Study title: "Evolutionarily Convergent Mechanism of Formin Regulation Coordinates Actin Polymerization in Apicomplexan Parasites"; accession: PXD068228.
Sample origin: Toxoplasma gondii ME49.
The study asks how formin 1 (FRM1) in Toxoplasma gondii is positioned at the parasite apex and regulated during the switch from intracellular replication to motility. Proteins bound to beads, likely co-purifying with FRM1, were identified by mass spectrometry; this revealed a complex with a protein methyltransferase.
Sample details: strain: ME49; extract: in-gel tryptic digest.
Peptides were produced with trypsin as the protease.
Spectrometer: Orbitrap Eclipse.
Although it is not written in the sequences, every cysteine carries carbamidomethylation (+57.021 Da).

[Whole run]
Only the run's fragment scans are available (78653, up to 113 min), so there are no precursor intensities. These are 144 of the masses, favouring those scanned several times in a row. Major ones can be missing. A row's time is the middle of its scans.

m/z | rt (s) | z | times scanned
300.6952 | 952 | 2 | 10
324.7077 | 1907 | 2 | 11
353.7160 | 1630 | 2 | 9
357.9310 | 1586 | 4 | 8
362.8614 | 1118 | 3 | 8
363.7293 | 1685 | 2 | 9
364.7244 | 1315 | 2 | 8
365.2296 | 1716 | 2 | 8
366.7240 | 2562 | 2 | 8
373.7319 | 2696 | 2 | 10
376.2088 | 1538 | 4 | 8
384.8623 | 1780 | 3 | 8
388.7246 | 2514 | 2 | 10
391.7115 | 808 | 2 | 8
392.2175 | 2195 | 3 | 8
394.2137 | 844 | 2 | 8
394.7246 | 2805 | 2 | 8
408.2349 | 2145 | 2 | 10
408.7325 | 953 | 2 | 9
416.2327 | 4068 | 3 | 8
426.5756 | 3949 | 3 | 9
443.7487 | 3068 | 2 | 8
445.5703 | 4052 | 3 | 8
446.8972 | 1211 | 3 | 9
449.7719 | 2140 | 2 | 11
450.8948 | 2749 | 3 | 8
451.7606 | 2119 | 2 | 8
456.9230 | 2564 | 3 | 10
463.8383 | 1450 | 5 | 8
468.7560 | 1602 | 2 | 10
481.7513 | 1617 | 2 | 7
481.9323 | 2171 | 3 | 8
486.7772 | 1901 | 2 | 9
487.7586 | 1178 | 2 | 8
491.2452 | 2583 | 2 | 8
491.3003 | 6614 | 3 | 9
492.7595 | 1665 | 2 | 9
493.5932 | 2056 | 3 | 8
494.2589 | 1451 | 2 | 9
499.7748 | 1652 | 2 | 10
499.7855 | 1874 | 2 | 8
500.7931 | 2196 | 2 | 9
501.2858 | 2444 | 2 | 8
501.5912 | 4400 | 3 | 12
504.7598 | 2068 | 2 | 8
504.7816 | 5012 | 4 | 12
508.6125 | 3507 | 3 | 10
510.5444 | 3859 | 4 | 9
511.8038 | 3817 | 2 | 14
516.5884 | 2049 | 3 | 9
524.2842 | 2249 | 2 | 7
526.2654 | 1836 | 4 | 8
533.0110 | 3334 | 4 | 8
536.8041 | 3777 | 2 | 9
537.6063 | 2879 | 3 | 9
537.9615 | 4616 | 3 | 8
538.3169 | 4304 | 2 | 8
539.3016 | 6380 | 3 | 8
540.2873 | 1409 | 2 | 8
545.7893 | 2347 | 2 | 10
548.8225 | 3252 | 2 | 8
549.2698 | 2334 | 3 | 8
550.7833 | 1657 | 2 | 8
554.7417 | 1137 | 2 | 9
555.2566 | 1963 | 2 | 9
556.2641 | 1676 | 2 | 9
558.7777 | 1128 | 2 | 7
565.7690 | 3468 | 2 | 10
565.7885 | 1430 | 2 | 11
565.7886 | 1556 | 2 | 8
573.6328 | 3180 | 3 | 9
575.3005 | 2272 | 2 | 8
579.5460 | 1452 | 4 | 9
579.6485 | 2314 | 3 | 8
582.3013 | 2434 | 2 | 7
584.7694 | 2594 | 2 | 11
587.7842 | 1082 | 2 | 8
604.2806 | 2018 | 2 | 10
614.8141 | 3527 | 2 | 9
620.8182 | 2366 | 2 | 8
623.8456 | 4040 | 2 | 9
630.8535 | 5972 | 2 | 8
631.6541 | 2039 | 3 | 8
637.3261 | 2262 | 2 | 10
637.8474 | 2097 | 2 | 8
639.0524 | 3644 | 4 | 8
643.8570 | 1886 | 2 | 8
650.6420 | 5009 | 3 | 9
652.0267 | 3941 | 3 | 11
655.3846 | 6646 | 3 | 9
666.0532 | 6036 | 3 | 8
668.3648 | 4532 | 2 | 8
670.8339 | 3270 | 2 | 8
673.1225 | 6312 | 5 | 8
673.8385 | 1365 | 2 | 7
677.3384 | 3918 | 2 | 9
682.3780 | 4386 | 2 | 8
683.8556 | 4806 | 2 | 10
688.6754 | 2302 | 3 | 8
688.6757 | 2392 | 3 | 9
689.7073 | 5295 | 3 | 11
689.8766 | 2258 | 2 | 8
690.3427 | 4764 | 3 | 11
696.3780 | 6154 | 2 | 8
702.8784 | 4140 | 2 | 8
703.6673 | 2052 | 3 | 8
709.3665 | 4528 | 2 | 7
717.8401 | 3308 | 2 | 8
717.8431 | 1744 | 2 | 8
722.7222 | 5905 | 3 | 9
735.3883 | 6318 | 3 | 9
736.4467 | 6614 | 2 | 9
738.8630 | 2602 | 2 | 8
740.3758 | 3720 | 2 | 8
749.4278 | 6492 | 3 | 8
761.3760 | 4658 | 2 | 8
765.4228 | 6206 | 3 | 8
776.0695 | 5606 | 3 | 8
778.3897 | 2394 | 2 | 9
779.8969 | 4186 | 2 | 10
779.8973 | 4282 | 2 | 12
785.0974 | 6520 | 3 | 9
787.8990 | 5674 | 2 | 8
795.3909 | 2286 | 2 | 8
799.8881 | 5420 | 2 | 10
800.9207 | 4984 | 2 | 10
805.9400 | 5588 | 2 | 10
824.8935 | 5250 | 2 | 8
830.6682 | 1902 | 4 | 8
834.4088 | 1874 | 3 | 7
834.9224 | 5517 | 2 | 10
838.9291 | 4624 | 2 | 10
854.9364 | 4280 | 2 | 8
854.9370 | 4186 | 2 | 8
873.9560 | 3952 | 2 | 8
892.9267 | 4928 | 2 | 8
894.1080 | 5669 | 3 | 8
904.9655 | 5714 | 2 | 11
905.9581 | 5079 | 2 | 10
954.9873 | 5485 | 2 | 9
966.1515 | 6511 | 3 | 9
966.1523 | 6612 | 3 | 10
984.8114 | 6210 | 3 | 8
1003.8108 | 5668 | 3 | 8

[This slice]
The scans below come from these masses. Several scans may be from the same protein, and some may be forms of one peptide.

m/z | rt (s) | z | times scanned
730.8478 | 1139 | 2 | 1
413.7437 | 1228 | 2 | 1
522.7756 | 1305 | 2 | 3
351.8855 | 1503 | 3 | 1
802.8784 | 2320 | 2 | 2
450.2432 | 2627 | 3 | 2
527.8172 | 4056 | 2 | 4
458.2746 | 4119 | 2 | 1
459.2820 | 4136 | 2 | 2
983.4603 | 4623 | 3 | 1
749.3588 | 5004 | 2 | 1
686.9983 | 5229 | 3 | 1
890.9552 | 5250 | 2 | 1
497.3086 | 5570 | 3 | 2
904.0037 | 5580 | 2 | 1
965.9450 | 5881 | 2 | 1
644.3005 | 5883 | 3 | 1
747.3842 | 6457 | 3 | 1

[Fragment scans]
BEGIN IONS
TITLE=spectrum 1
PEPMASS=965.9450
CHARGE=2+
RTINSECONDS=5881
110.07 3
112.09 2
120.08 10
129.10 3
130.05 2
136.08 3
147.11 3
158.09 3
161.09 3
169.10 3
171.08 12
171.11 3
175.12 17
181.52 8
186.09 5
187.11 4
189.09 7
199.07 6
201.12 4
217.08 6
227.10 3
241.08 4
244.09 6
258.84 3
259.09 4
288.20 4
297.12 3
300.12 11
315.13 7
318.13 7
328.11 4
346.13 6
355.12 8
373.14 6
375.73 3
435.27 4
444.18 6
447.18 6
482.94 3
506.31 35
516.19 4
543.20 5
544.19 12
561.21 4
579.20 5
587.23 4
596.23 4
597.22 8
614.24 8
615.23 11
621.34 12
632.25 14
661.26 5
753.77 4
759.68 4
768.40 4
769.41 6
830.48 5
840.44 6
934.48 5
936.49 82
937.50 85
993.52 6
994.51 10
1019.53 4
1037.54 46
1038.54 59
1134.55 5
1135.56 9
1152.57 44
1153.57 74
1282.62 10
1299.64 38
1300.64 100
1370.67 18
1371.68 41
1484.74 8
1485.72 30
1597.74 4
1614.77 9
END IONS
Matched peaks:
mz,ion
175.12,y1
288.20,y2
435.27,y3
506.31,y4
621.34,y5
768.40,y6
936.49,y8
1037.54,y9
1152.57,y10
1299.64,y11
1370.67,y12
1484.74,y13
189.09,b2
318.13,b3
447.18,b4
561.21,b5
632.25,b6
158.09,y1-NH3
1019.53,y9-H2O
1134.55,y10-H2O
1135.56,y10-NH3
1282.62,y11-NH3
171.08,b2-H2O
300.12,b3-H2O
543.20,b5-H2O
544.19,b5-NH3
614.24,b6-H2O
615.23,b6-NH3
161.09,a2
169.10,int PA
186.09,int NA
199.07,int SE-H2O
217.08,int SE
241.08,int EE-H2O
244.09,int EN
259.09,int EE
297.12,int ENA-H2O
315.13,int ENA
328.11,int SEE-H2O
346.13,int SEE
355.12,int EEN-H2O
373.14,int EEN
444.18,int EENA
112.09,imm(R-NH3)
120.08,imm(F)
937.50,y8 isotope
1038.54,y9 isotope
Call: TSEENAFDTPAFDAFLR
Confidence: 0.99

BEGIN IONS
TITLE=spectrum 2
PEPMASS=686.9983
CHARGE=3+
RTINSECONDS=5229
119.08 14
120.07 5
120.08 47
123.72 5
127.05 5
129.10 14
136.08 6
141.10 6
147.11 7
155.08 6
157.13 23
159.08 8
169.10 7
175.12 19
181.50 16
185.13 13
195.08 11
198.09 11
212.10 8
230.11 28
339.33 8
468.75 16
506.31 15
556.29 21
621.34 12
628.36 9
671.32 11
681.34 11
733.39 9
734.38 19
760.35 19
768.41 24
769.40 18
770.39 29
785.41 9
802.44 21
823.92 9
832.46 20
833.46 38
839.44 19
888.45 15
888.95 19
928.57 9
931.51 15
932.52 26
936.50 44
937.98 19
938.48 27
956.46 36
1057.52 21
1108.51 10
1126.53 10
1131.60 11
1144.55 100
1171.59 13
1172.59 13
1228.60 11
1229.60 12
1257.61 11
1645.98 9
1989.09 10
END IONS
Compared with scan 1, the neutral mass is about 128.10 Da heavier. The peaks in common include scan 1's y1, y4, y5, y6 and y8. Shifted by that mass: scan 1's b6 to 760.35 (b7 here).
Matched peaks:
mz,ion
175.12,y1
506.31,y4
621.34,y5
768.41,y6
839.44,y7
936.50,y8
468.75,y8²⁺
760.35,b7
120.08,imm(F)
Call: KTSEENAFDTPAFDAFLR
Confidence: 0.90

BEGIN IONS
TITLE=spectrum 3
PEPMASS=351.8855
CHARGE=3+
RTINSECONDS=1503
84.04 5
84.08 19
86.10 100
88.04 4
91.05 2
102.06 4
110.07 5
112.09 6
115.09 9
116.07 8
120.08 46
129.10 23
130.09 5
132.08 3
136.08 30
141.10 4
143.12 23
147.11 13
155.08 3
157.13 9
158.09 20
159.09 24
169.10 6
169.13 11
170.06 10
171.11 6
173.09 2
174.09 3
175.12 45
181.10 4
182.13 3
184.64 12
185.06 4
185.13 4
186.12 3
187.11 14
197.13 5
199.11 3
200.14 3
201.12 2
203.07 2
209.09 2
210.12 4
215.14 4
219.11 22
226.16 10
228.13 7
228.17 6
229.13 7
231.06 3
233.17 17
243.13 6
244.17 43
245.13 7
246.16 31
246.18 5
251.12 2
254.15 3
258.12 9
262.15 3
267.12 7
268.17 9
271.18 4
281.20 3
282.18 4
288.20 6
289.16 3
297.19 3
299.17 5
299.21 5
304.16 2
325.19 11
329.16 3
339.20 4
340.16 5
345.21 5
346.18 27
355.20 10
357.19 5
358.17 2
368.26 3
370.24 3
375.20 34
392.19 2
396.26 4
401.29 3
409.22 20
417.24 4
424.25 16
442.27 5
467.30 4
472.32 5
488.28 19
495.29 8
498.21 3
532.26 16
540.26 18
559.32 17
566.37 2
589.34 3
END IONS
Matched peaks:
mz,ion
175.12,y1
246.16,y2
375.20,y3
488.28,y4
559.32,y5
228.17,b2
299.21,b3
396.26,b4
566.37,b6
158.09,y1-NH3
229.13,y2-NH3
357.19,y3-H2O
358.17,y3-NH3
281.20,b3-H2O
282.18,b3-NH3
141.10,b3-H2O²⁺
368.26,a4
268.17,int APV
297.19,int KAP
339.20,int APVA
84.04,imm(E-H2O)
84.08,imm(K-NH3)
86.10,imm(L/I)
102.06,imm(E)
112.09,imm(R-NH3)
Call: VKAPVAIEAR
Confidence: 0.99

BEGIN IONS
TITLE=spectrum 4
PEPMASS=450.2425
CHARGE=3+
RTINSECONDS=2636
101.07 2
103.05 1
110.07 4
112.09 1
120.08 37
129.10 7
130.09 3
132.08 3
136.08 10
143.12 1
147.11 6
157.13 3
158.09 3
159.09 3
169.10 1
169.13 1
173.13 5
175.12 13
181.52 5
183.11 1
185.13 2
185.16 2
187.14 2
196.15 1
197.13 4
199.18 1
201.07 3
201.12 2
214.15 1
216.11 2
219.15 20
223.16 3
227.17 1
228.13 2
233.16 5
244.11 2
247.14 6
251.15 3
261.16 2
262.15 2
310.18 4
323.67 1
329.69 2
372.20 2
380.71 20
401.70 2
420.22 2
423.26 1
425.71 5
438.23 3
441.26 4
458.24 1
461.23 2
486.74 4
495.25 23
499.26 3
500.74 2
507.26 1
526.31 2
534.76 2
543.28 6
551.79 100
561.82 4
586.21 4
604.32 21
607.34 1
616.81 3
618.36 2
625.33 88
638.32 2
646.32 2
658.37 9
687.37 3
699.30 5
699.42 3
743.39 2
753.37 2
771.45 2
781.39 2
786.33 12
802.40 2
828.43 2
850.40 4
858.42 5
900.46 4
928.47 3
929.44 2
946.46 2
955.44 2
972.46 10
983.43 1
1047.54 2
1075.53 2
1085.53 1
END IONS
Matched peaks:
mz,ion
175.12,y1
604.32,y5
380.71,y6²⁺
438.23,y7²⁺
495.25,y8²⁺
551.79,y9²⁺
625.33,y10²⁺
247.14,b2
158.09,y1-NH3
743.39,y6-NH3
372.20,y6-NH3²⁺
858.42,y7-NH3
972.46,y8-NH3
486.74,y8-NH3²⁺
543.28,y9-NH3²⁺
616.81,y10-NH3²⁺
219.15,a2
169.10,int PA
228.13,int LN
233.16,int FL-CO
261.16,int FL
499.26,int LNDR
112.09,imm(R-NH3)
120.08,imm(F)
Call: VFLNDRPANFR
Confidence: 0.99

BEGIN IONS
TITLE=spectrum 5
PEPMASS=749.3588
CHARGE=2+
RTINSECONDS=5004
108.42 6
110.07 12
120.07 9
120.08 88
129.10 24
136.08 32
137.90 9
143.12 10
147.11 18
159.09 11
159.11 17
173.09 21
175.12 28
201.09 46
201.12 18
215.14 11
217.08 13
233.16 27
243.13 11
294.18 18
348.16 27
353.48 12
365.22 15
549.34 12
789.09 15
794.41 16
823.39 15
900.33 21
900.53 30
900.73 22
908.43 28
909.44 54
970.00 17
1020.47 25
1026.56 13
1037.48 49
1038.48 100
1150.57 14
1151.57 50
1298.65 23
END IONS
Matched peaks:
mz,ion
147.11,y1
294.18,y2
365.22,y3
549.34,y5
908.43,y8
1037.48,y9
1150.57,y10
201.09,b2
348.16,b3
129.10,y1-H2O
1020.47,y9-NH3
173.09,a2
120.08,imm(F)
Call: EAFLEDEDALAFK
Confidence: 0.99

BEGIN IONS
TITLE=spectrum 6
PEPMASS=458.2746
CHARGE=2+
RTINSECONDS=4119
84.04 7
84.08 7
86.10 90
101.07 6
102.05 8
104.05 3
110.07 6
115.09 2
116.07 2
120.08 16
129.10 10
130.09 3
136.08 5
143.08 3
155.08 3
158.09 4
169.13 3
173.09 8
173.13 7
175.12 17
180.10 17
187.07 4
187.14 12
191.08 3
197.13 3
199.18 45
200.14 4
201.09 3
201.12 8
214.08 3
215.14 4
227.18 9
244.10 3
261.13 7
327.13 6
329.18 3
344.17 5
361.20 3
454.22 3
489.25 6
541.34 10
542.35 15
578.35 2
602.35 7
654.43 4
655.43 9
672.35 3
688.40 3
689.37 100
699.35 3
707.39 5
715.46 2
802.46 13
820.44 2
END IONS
Matched peaks:
mz,ion
175.12,y1
361.20,y2
489.25,y3
602.35,y4
689.37,y5
802.46,y6
227.18,b2
158.09,y1-NH3
344.17,y2-NH3
672.35,y5-NH3
199.18,a2
173.13,int IS-CO
201.12,int IS
329.18,int SLQ
84.04,imm(Q-NH3)
86.10,imm(L/I)
101.07,imm(Q)
Call: LISLQWR
Confidence: 0.99

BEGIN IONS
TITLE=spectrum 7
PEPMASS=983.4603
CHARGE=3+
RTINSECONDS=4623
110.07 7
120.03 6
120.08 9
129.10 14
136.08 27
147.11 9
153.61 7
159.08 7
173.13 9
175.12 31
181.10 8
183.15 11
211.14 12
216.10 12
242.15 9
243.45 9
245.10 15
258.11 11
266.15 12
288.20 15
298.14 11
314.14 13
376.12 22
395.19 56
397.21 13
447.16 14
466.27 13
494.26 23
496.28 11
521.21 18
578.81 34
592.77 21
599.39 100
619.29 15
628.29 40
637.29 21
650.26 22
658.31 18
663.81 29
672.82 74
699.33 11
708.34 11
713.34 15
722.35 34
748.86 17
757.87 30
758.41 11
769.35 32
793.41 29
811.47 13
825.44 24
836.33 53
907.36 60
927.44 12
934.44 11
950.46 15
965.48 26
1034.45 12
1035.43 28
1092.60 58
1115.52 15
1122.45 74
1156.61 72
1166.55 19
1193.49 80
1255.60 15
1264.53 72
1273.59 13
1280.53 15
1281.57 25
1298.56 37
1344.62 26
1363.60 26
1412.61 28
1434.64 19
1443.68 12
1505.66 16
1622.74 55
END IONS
Matched peaks:
mz,ion
175.12,y1
521.21,y4
650.26,y5
836.33,y7
907.36,y8
1035.43,y9
1122.45,y10
1193.49,y11
1264.53,y12
1363.60,y13
1434.64,y14
1505.66,y15
258.11,b2
1115.52,b10
1273.59,b12
637.29,b12²⁺
1344.62,b13
672.82,b13²⁺
1443.68,b14
722.35,b14²⁺
757.87,b15²⁺
934.44,b9-H2O
592.77,b11-H2O²⁺
628.29,b12-H2O²⁺
663.81,b13-H2O²⁺
713.34,b14-H2O²⁺
748.86,b15-H2O²⁺
159.08,int SA
216.10,int SQ
242.15,int AAV
110.07,imm(H)
136.08,imm(Y)
Call: EQAAQHSSLYSAAVAAVAASQAGEEGCER
Confidence: 0.90

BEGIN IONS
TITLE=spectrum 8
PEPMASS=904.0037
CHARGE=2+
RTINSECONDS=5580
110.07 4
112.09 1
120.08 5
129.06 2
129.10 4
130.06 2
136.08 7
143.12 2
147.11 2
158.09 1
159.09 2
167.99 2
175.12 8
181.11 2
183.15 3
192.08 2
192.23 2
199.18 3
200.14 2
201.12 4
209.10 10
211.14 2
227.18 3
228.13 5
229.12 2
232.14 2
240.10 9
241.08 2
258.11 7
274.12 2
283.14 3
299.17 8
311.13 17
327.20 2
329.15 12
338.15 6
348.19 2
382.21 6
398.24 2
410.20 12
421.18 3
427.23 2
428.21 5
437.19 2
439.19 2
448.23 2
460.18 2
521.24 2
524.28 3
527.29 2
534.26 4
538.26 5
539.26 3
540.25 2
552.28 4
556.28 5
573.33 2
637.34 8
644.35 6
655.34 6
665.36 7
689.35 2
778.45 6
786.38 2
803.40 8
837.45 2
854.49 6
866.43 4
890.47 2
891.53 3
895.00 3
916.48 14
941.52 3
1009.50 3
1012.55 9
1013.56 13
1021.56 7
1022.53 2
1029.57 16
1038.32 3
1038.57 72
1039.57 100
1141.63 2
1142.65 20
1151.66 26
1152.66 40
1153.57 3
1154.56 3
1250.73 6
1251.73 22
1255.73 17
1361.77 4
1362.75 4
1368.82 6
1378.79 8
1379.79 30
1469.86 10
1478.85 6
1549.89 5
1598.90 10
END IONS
Matched peaks:
mz,ion
175.12,y1
232.14,y2
689.35,y6
803.40,y7
916.48,y8
1029.57,y9
1142.65,y10
1255.73,y11
1368.82,y12
1469.86,y13
1598.90,y14
209.10,b2
338.15,b3
439.19,b4
552.28,b5
665.36,b6
778.45,b7
891.53,b8
158.09,y1-NH3
786.38,y7-NH3
1012.55,y9-NH3
421.18,b4-H2O
534.26,b5-H2O
181.11,a2
524.28,a5
895.00,precursor-H2O²⁺
299.17,int LQG
110.07,imm(H)
112.09,imm(R-NH3)
Call: AHETLLLLLNSELQGR
Confidence: 0.99
Probable co-eluting peptide: EQAVQVLPSPLPVSWR/2 at m/z 903.50, with b2 258.11, b3 329.15, b4 428.21, y3 448.23, b5 556.28, y5 644.35, b6 655.34, y7 854.49, y8 941.52, y9 1038.57, y10 1151.66, y11 1250.73, y12 1378.79

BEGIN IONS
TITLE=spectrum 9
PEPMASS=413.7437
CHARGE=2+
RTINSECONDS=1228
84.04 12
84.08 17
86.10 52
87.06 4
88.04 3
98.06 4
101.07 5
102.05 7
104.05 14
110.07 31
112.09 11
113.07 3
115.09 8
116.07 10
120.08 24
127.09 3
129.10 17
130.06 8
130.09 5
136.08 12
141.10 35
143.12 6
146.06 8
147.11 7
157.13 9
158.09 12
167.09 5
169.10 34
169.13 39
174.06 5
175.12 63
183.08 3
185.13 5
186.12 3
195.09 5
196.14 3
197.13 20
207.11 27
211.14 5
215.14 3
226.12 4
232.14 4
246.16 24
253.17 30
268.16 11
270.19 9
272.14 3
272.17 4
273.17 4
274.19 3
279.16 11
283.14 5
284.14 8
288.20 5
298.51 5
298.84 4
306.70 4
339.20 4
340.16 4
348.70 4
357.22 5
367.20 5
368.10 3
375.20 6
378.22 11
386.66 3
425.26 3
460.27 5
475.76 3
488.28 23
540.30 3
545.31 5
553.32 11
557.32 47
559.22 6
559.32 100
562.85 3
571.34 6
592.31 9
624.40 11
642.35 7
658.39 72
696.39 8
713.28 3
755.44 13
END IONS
Against scan 3, this peptide measures about 227.16 Da lighter. Shared peaks include scan 3's y1, y2, y3, y4 and y5. Moved by the same mass: scan 3's b4 to 169.10 (b2 here), b6 to 339.20 (b4 here).
Matched peaks:
mz,ion
175.12,y1
246.16,y2
375.20,y3
488.28,y4
559.32,y5
658.39,y6
755.44,y7
378.22,y7²⁺
169.10,b2
268.16,b3
339.20,b4
158.09,y1-NH3
141.10,a2
157.13,int AI-CO
169.13,int PV-CO
185.13,int AI
197.13,int PV
84.04,imm(E-H2O)
86.10,imm(L/I)
102.05,imm(E)
112.09,imm(R-NH3)
Call: APVAIEAR
Confidence: 0.99

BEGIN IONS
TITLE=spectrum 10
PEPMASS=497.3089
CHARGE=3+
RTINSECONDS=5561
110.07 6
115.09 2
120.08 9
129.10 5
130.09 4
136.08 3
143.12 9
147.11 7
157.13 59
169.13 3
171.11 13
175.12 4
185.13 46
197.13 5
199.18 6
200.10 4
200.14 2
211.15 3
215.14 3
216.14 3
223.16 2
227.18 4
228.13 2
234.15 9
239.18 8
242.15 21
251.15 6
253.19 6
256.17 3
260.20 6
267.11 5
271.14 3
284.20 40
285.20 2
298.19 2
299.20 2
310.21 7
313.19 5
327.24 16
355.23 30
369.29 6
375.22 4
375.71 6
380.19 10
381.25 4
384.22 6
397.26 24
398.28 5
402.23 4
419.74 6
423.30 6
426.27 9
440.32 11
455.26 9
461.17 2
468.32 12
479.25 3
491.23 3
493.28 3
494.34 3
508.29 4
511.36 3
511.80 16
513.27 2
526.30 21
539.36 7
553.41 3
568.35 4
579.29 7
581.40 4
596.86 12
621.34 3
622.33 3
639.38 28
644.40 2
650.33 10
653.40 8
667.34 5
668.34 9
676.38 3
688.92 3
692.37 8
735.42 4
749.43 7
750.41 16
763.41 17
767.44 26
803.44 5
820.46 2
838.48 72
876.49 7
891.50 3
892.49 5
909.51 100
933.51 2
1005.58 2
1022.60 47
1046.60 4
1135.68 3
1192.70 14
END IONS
Matched peaks:
mz,ion
147.11,y1
260.20,y2
397.26,y3
526.30,y4
639.38,y5
767.44,y6
384.22,y6²⁺
838.48,y7
419.74,y7²⁺
909.51,y8
455.26,y8²⁺
1022.60,y9
511.80,y9²⁺
1135.68,y10
568.35,y10²⁺
1192.70,y11
596.86,y11²⁺
653.40,y12²⁺
688.92,y13²⁺
185.13,b2
355.23,b4
468.32,b5
581.40,b6
129.10,y1-H2O
130.09,y1-NH3
508.29,y4-H2O
749.43,y6-H2O
750.41,y6-NH3
375.22,y6-H2O²⁺
375.71,y6-NH3²⁺
820.46,y7-H2O
891.50,y8-H2O
892.49,y8-NH3
1005.58,y9-NH3
644.40,y12-H2O²⁺
157.13,a2
327.24,a4
440.32,a5
553.41,a6
143.12,int LG-CO
171.11,int LG
199.18,int LL-CO
200.10,int AQ
223.16,int HL-CO
227.18,int LL
242.15,int QI
251.15,int HL
256.17,int LAA
267.11,int EH
271.14,int AAQ
284.20,int LGL
313.19,int AQI
380.19,int IEH
493.28,int IEHL
110.07,imm(H)
Call: LALGLLAAQIEHLK
Confidence: 0.99

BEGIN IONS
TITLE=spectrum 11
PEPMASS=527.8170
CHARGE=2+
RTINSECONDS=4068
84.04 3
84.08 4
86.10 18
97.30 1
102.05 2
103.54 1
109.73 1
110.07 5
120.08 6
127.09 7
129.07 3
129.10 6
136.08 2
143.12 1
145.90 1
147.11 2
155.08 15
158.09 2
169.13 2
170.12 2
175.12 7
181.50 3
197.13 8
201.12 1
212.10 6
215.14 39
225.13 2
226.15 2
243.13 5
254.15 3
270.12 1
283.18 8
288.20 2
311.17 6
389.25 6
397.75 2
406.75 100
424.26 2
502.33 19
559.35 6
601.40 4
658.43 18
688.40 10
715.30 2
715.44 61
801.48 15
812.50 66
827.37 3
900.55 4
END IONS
Matched peaks:
mz,ion
175.12,y1
288.20,y2
389.25,y3
502.33,y4
601.40,y5
658.43,y6
715.44,y7
812.50,y8
406.75,y8²⁺
243.13,b2
158.09,y1-NH3
397.75,y8-H2O²⁺
225.13,b2-H2O
102.05,a1
215.14,a2
212.10,int PGG
311.17,int PGGV
424.26,int PGGVL
84.04,imm(E-H2O)
86.10,imm(L/I)
Call: EIPGGVLTLR
Confidence: 0.99
Probable co-eluting peptide: GPVLESIIAR/2 at m/z 527.82, with b2 155.08, b3 254.15, y5 559.35, y6 688.40, y7 801.48, y8 900.55

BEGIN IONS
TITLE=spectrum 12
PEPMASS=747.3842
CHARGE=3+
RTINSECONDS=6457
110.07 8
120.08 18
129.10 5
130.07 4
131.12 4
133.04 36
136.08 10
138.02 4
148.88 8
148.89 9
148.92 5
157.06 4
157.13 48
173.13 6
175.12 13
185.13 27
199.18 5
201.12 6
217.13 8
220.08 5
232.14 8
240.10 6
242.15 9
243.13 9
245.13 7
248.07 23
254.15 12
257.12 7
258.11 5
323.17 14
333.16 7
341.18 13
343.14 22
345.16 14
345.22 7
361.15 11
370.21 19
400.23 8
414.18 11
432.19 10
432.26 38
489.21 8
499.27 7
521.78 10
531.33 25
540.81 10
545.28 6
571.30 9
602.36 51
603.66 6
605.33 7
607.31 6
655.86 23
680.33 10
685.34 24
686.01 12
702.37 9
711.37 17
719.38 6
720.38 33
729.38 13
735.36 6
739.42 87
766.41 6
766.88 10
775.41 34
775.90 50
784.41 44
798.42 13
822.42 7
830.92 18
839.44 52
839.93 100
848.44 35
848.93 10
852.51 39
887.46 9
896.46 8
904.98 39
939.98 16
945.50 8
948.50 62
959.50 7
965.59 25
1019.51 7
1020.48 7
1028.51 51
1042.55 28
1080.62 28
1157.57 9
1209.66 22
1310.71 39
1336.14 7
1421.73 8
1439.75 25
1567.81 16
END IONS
Matched peaks:
mz,ion
175.12,y1
232.14,y2
345.22,y3
432.26,y4
531.33,y5
602.36,y6
739.42,y7
370.21,y7²⁺
852.51,y8
965.59,y9
1080.62,y10
540.81,y10²⁺
1209.66,y11
605.33,y11²⁺
1310.71,y12
655.86,y12²⁺
1439.75,y13
720.38,y13²⁺
1567.81,y14
784.41,y14²⁺
848.44,y15²⁺
904.98,y16²⁺
948.50,y17²⁺
1028.51,y18²⁺
686.01,y18³⁺
185.13,b2
345.16,b3
432.19,b4
545.28,b5
1421.73,y13-H2O
711.37,y13-H2O²⁺
775.41,y14-H2O²⁺
775.90,y14-NH3²⁺
839.44,y15-H2O²⁺
839.93,y15-NH3²⁺
939.98,y17-NH3²⁺
1019.51,y18-H2O²⁺
414.18,b4-H2O
157.13,a2
173.13,int SL-CO
201.12,int SL
220.08,int CS-CO
240.10,int QE-H2O
242.15,int LQ
248.07,int CS
257.12,int QQ
258.11,int QE
343.14,int LCS-H2O
361.15,int LCS
489.21,int CSLQ
110.07,imm(H)
133.04,imm(C(cam))
Call: ALCSLQQETEDLLHAVSLGR
Confidence: 0.99

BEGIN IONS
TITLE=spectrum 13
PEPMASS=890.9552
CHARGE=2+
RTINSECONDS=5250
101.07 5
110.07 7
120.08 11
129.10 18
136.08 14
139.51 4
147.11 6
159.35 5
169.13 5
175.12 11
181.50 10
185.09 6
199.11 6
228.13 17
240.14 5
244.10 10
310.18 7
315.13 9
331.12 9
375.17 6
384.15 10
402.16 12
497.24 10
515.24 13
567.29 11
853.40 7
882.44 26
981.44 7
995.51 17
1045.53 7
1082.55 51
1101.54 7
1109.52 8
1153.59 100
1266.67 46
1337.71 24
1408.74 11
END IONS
Matched peaks:
mz,ion
175.12,y1
567.29,y5
882.44,y8
995.51,y9
1082.55,y10
1153.59,y11
1266.67,y12
1337.71,y13
1408.74,y14
515.24,b6
240.14,b3-H2O
497.24,b6-H2O
315.13,int GDAA
331.12,int SGDA
120.08,imm(F)
Call: LSGDAAIASLSVEASSFR
Confidence: 0.99

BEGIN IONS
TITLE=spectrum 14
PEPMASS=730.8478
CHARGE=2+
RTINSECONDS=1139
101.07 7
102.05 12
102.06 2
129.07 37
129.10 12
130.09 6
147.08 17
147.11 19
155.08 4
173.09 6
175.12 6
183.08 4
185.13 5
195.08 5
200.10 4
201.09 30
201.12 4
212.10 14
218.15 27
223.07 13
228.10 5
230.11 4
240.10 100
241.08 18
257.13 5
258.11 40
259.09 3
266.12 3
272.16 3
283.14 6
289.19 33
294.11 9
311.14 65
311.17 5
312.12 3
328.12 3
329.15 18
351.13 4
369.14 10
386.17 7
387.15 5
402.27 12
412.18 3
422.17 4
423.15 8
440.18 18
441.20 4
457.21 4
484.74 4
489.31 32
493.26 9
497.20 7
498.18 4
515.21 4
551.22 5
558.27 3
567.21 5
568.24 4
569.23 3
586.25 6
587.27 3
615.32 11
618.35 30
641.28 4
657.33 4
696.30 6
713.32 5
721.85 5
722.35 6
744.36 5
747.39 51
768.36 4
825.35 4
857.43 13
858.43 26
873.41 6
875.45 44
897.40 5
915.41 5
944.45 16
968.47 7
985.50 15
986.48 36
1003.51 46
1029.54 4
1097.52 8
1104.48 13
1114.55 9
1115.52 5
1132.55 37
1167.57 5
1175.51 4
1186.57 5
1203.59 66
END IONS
Matched peaks:
mz,ion
147.11,y1
218.15,y2
289.19,y3
402.27,y4
489.31,y5
618.35,y6
747.39,y7
875.45,y8
1003.51,y9
1132.55,y10
1203.59,y11
258.11,b2
329.15,b3
586.25,b5
129.10,y1-H2O
130.09,y1-NH3
201.12,y2-NH3
272.16,y3-NH3
857.43,y8-H2O
858.43,y8-NH3
985.50,y9-H2O
986.48,y9-NH3
493.26,y9-H2O²⁺
1114.55,y10-H2O
1115.52,y10-NH3
558.27,y10-NH3²⁺
1186.57,y11-NH3
657.33,y12-H2O²⁺
240.10,b2-H2O
241.08,b2-NH3
311.14,b3-H2O
312.12,b3-NH3
440.18,b4-H2O
568.24,b5-H2O
696.30,b6-H2O
825.35,b7-H2O
102.05,a1
230.11,a2
721.85,precursor-H2O²⁺
173.09,int AE-CO
183.08,int AE-H2O
185.13,int LA
200.10,int QA
201.09,int AE
257.13,int QQ
259.09,int EE
369.14,int QEE-H2O
386.17,int EQQ
387.15,int QEE
515.21,int EQQE
101.07,imm(Q)
722.35,precursor-H2O²⁺ isotope
Call: EQAEQQEESLAAK
Confidence: 0.99

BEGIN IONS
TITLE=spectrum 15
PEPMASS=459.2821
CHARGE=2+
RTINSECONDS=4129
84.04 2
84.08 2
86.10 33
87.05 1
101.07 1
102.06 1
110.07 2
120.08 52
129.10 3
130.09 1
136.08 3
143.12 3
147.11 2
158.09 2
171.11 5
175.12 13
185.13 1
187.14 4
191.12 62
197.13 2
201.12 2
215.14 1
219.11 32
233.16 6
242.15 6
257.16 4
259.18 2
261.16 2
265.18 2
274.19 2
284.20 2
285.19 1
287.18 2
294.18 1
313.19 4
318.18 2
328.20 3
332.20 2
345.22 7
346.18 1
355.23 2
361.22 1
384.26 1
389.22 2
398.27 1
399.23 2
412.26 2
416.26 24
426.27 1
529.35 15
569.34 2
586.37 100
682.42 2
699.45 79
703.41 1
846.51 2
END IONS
Matched peaks:
mz,ion
175.12,y1
274.19,y2
345.22,y3
416.26,y4
529.35,y5
265.18,y5²⁺
586.37,y6
699.45,y7
846.51,y8
219.11,b2
332.20,b3
389.22,b4
158.09,y1-NH3
257.16,y2-NH3
328.20,y3-NH3
399.23,y4-NH3
569.34,y6-NH3
682.42,y7-NH3
191.12,a2
361.22,a4
143.12,int LG-CO
171.11,int LG
185.13,int LA
233.16,int FL-CO
242.15,int GLA
261.16,int FL
284.20,int LGL
313.19,int GLAA
318.18,int FLG
355.23,int LGLA
86.10,imm(L/I)
120.08,imm(F)
Call: AFLGLAAVR
Confidence: 0.99

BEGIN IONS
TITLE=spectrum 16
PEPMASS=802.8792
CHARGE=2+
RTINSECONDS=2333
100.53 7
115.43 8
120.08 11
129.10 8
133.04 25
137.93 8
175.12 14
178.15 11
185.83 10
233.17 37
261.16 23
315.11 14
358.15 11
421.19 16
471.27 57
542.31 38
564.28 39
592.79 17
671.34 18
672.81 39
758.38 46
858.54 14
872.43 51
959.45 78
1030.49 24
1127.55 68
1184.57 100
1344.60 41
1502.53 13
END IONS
Matched peaks:
mz,ion
175.12,y1
471.27,y5
542.31,y6
671.34,y7
758.38,y8
872.43,y9
959.45,y10
1030.49,y11
1127.55,y12
564.28,y12²⁺
1184.57,y13
592.79,y13²⁺
1344.60,y14
672.81,y14²⁺
261.16,b2
421.19,b3
233.17,a2
315.11,int CGP
120.08,imm(F)
133.04,imm(C(cam))
Call: LFCGPASNSEAPAAGR
Confidence: 0.99

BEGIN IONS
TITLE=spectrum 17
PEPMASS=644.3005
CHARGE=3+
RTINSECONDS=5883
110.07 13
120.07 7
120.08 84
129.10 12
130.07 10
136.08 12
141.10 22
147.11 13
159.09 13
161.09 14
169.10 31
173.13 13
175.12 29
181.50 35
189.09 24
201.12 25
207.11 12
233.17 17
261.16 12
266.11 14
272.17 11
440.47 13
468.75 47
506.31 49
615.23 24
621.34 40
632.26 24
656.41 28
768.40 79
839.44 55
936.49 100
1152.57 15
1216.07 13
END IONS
The same neutral mass as scan 1, at another charge and at about the same time. Recurring here: scan 1's b2, b6, y1, y4, y5, y6, y8 and y10.
Matched peaks:
mz,ion
175.12,y1
506.31,y4
621.34,y5
768.40,y6
839.44,y7
936.49,y8
468.75,y8²⁺
1152.57,y10
189.09,b2
632.26,b6
615.23,b6-NH3
161.09,a2
141.10,int PA-CO
169.10,int PA
120.08,imm(F)
Call: TSEENAFDTPAFDAFLR
Confidence: 0.99

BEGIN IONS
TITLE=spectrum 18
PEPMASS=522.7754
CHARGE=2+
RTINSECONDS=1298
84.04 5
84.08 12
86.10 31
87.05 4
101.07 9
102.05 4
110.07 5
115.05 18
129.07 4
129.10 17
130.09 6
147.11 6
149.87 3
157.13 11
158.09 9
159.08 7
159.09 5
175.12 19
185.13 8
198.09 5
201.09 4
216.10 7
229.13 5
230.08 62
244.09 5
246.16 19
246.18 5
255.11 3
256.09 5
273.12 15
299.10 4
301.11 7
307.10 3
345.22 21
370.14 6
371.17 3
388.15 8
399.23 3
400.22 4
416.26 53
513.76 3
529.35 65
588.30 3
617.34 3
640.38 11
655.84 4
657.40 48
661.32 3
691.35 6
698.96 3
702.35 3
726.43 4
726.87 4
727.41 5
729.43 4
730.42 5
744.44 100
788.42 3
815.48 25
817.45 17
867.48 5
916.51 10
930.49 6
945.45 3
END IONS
Matched peaks:
mz,ion
175.12,y1
246.16,y2
345.22,y3
416.26,y4
529.35,y5
657.40,y6
744.44,y7
815.48,y8
115.05,b2
230.08,b3
301.11,b4
388.15,b5
158.09,y1-NH3
229.13,y2-NH3
399.23,y4-NH3
640.38,y6-NH3
726.43,y7-H2O
727.41,y7-NH3
370.14,b5-H2O
87.05,a2
273.12,a4
513.76,precursor-H2O²⁺
157.13,int LA-CO
159.08,int AS
185.13,int LA
198.09,int SQ-H2O
216.10,int SQ
244.09,int GDA
400.22,int ASQL
84.04,imm(Q-NH3)
86.10,imm(L/I)
101.07,imm(Q)
Call: GGDASQLAVAR
Confidence: 0.99

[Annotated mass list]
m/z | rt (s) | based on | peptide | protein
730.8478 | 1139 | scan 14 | EQAEQQEESLAAK | Fms-interacting protein (S8GB77)
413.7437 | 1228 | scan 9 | APVAIEAR | Fms-interacting protein (S8GB77)
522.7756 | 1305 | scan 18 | GGDASQLAVAR | Fms-interacting protein (S8GB77)
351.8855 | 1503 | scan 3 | VKAPVAIEAR | Fms-interacting protein (S8GB77)
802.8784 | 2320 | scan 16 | LFCGPASNSEAPAAGR | Fms-interacting protein (S8GB77)
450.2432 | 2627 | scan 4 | VFLNDRPANFR | Fms-interacting protein (S8GB77)
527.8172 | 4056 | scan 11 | EIPGGVLTLR | Fms-interacting protein (S8GB77)
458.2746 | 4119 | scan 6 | LISLQWR | Fms-interacting protein (S8GB77)
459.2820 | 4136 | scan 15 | AFLGLAAVR | Fms-interacting protein (S8GB77)
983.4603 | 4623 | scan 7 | EQAAQHSSLYSAAVAAVAASQAGEEGCER | Fms-interacting protein (S8GB77)
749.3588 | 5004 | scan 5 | EAFLEDEDALAFK | Fms-interacting protein (S8GB77)
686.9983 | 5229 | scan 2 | KTSEENAFDTPAFDAFLR | Fms-interacting protein (S8GB77)
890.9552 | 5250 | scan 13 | LSGDAAIASLSVEASSFR | Fms-interacting protein (S8GB77)
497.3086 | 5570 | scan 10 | LALGLLAAQIEHLK | Fms-interacting protein (S8GB77)
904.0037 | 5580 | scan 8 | AHETLLLLLNSELQGR | Fms-interacting protein (S8GB77)
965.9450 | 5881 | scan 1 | TSEENAFDTPAFDAFLR | Fms-interacting protein (S8GB77)
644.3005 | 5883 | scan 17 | TSEENAFDTPAFDAFLR | Fms-interacting protein (S8GB77)
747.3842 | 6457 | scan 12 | ALCSLQQETEDLLHAVSLGR | Fms-interacting protein (S8GB77)

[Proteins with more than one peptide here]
- Scans 1, 2, 3, 4, 5, 6, 7, 8, 9, 10, 11, 12, 13, 14, 15, 16, 17 and 18: 17 peptides of Fms-interacting protein (TGME49_229750, S8GB77). These scans cover residues 391-399, 479-499, 563-579, 584-603, 623-640, 709-753, 768-780, 840-857, 1153-1168, 1185-1197, 1213-1223 and 1295-1308 of its 1364 residues.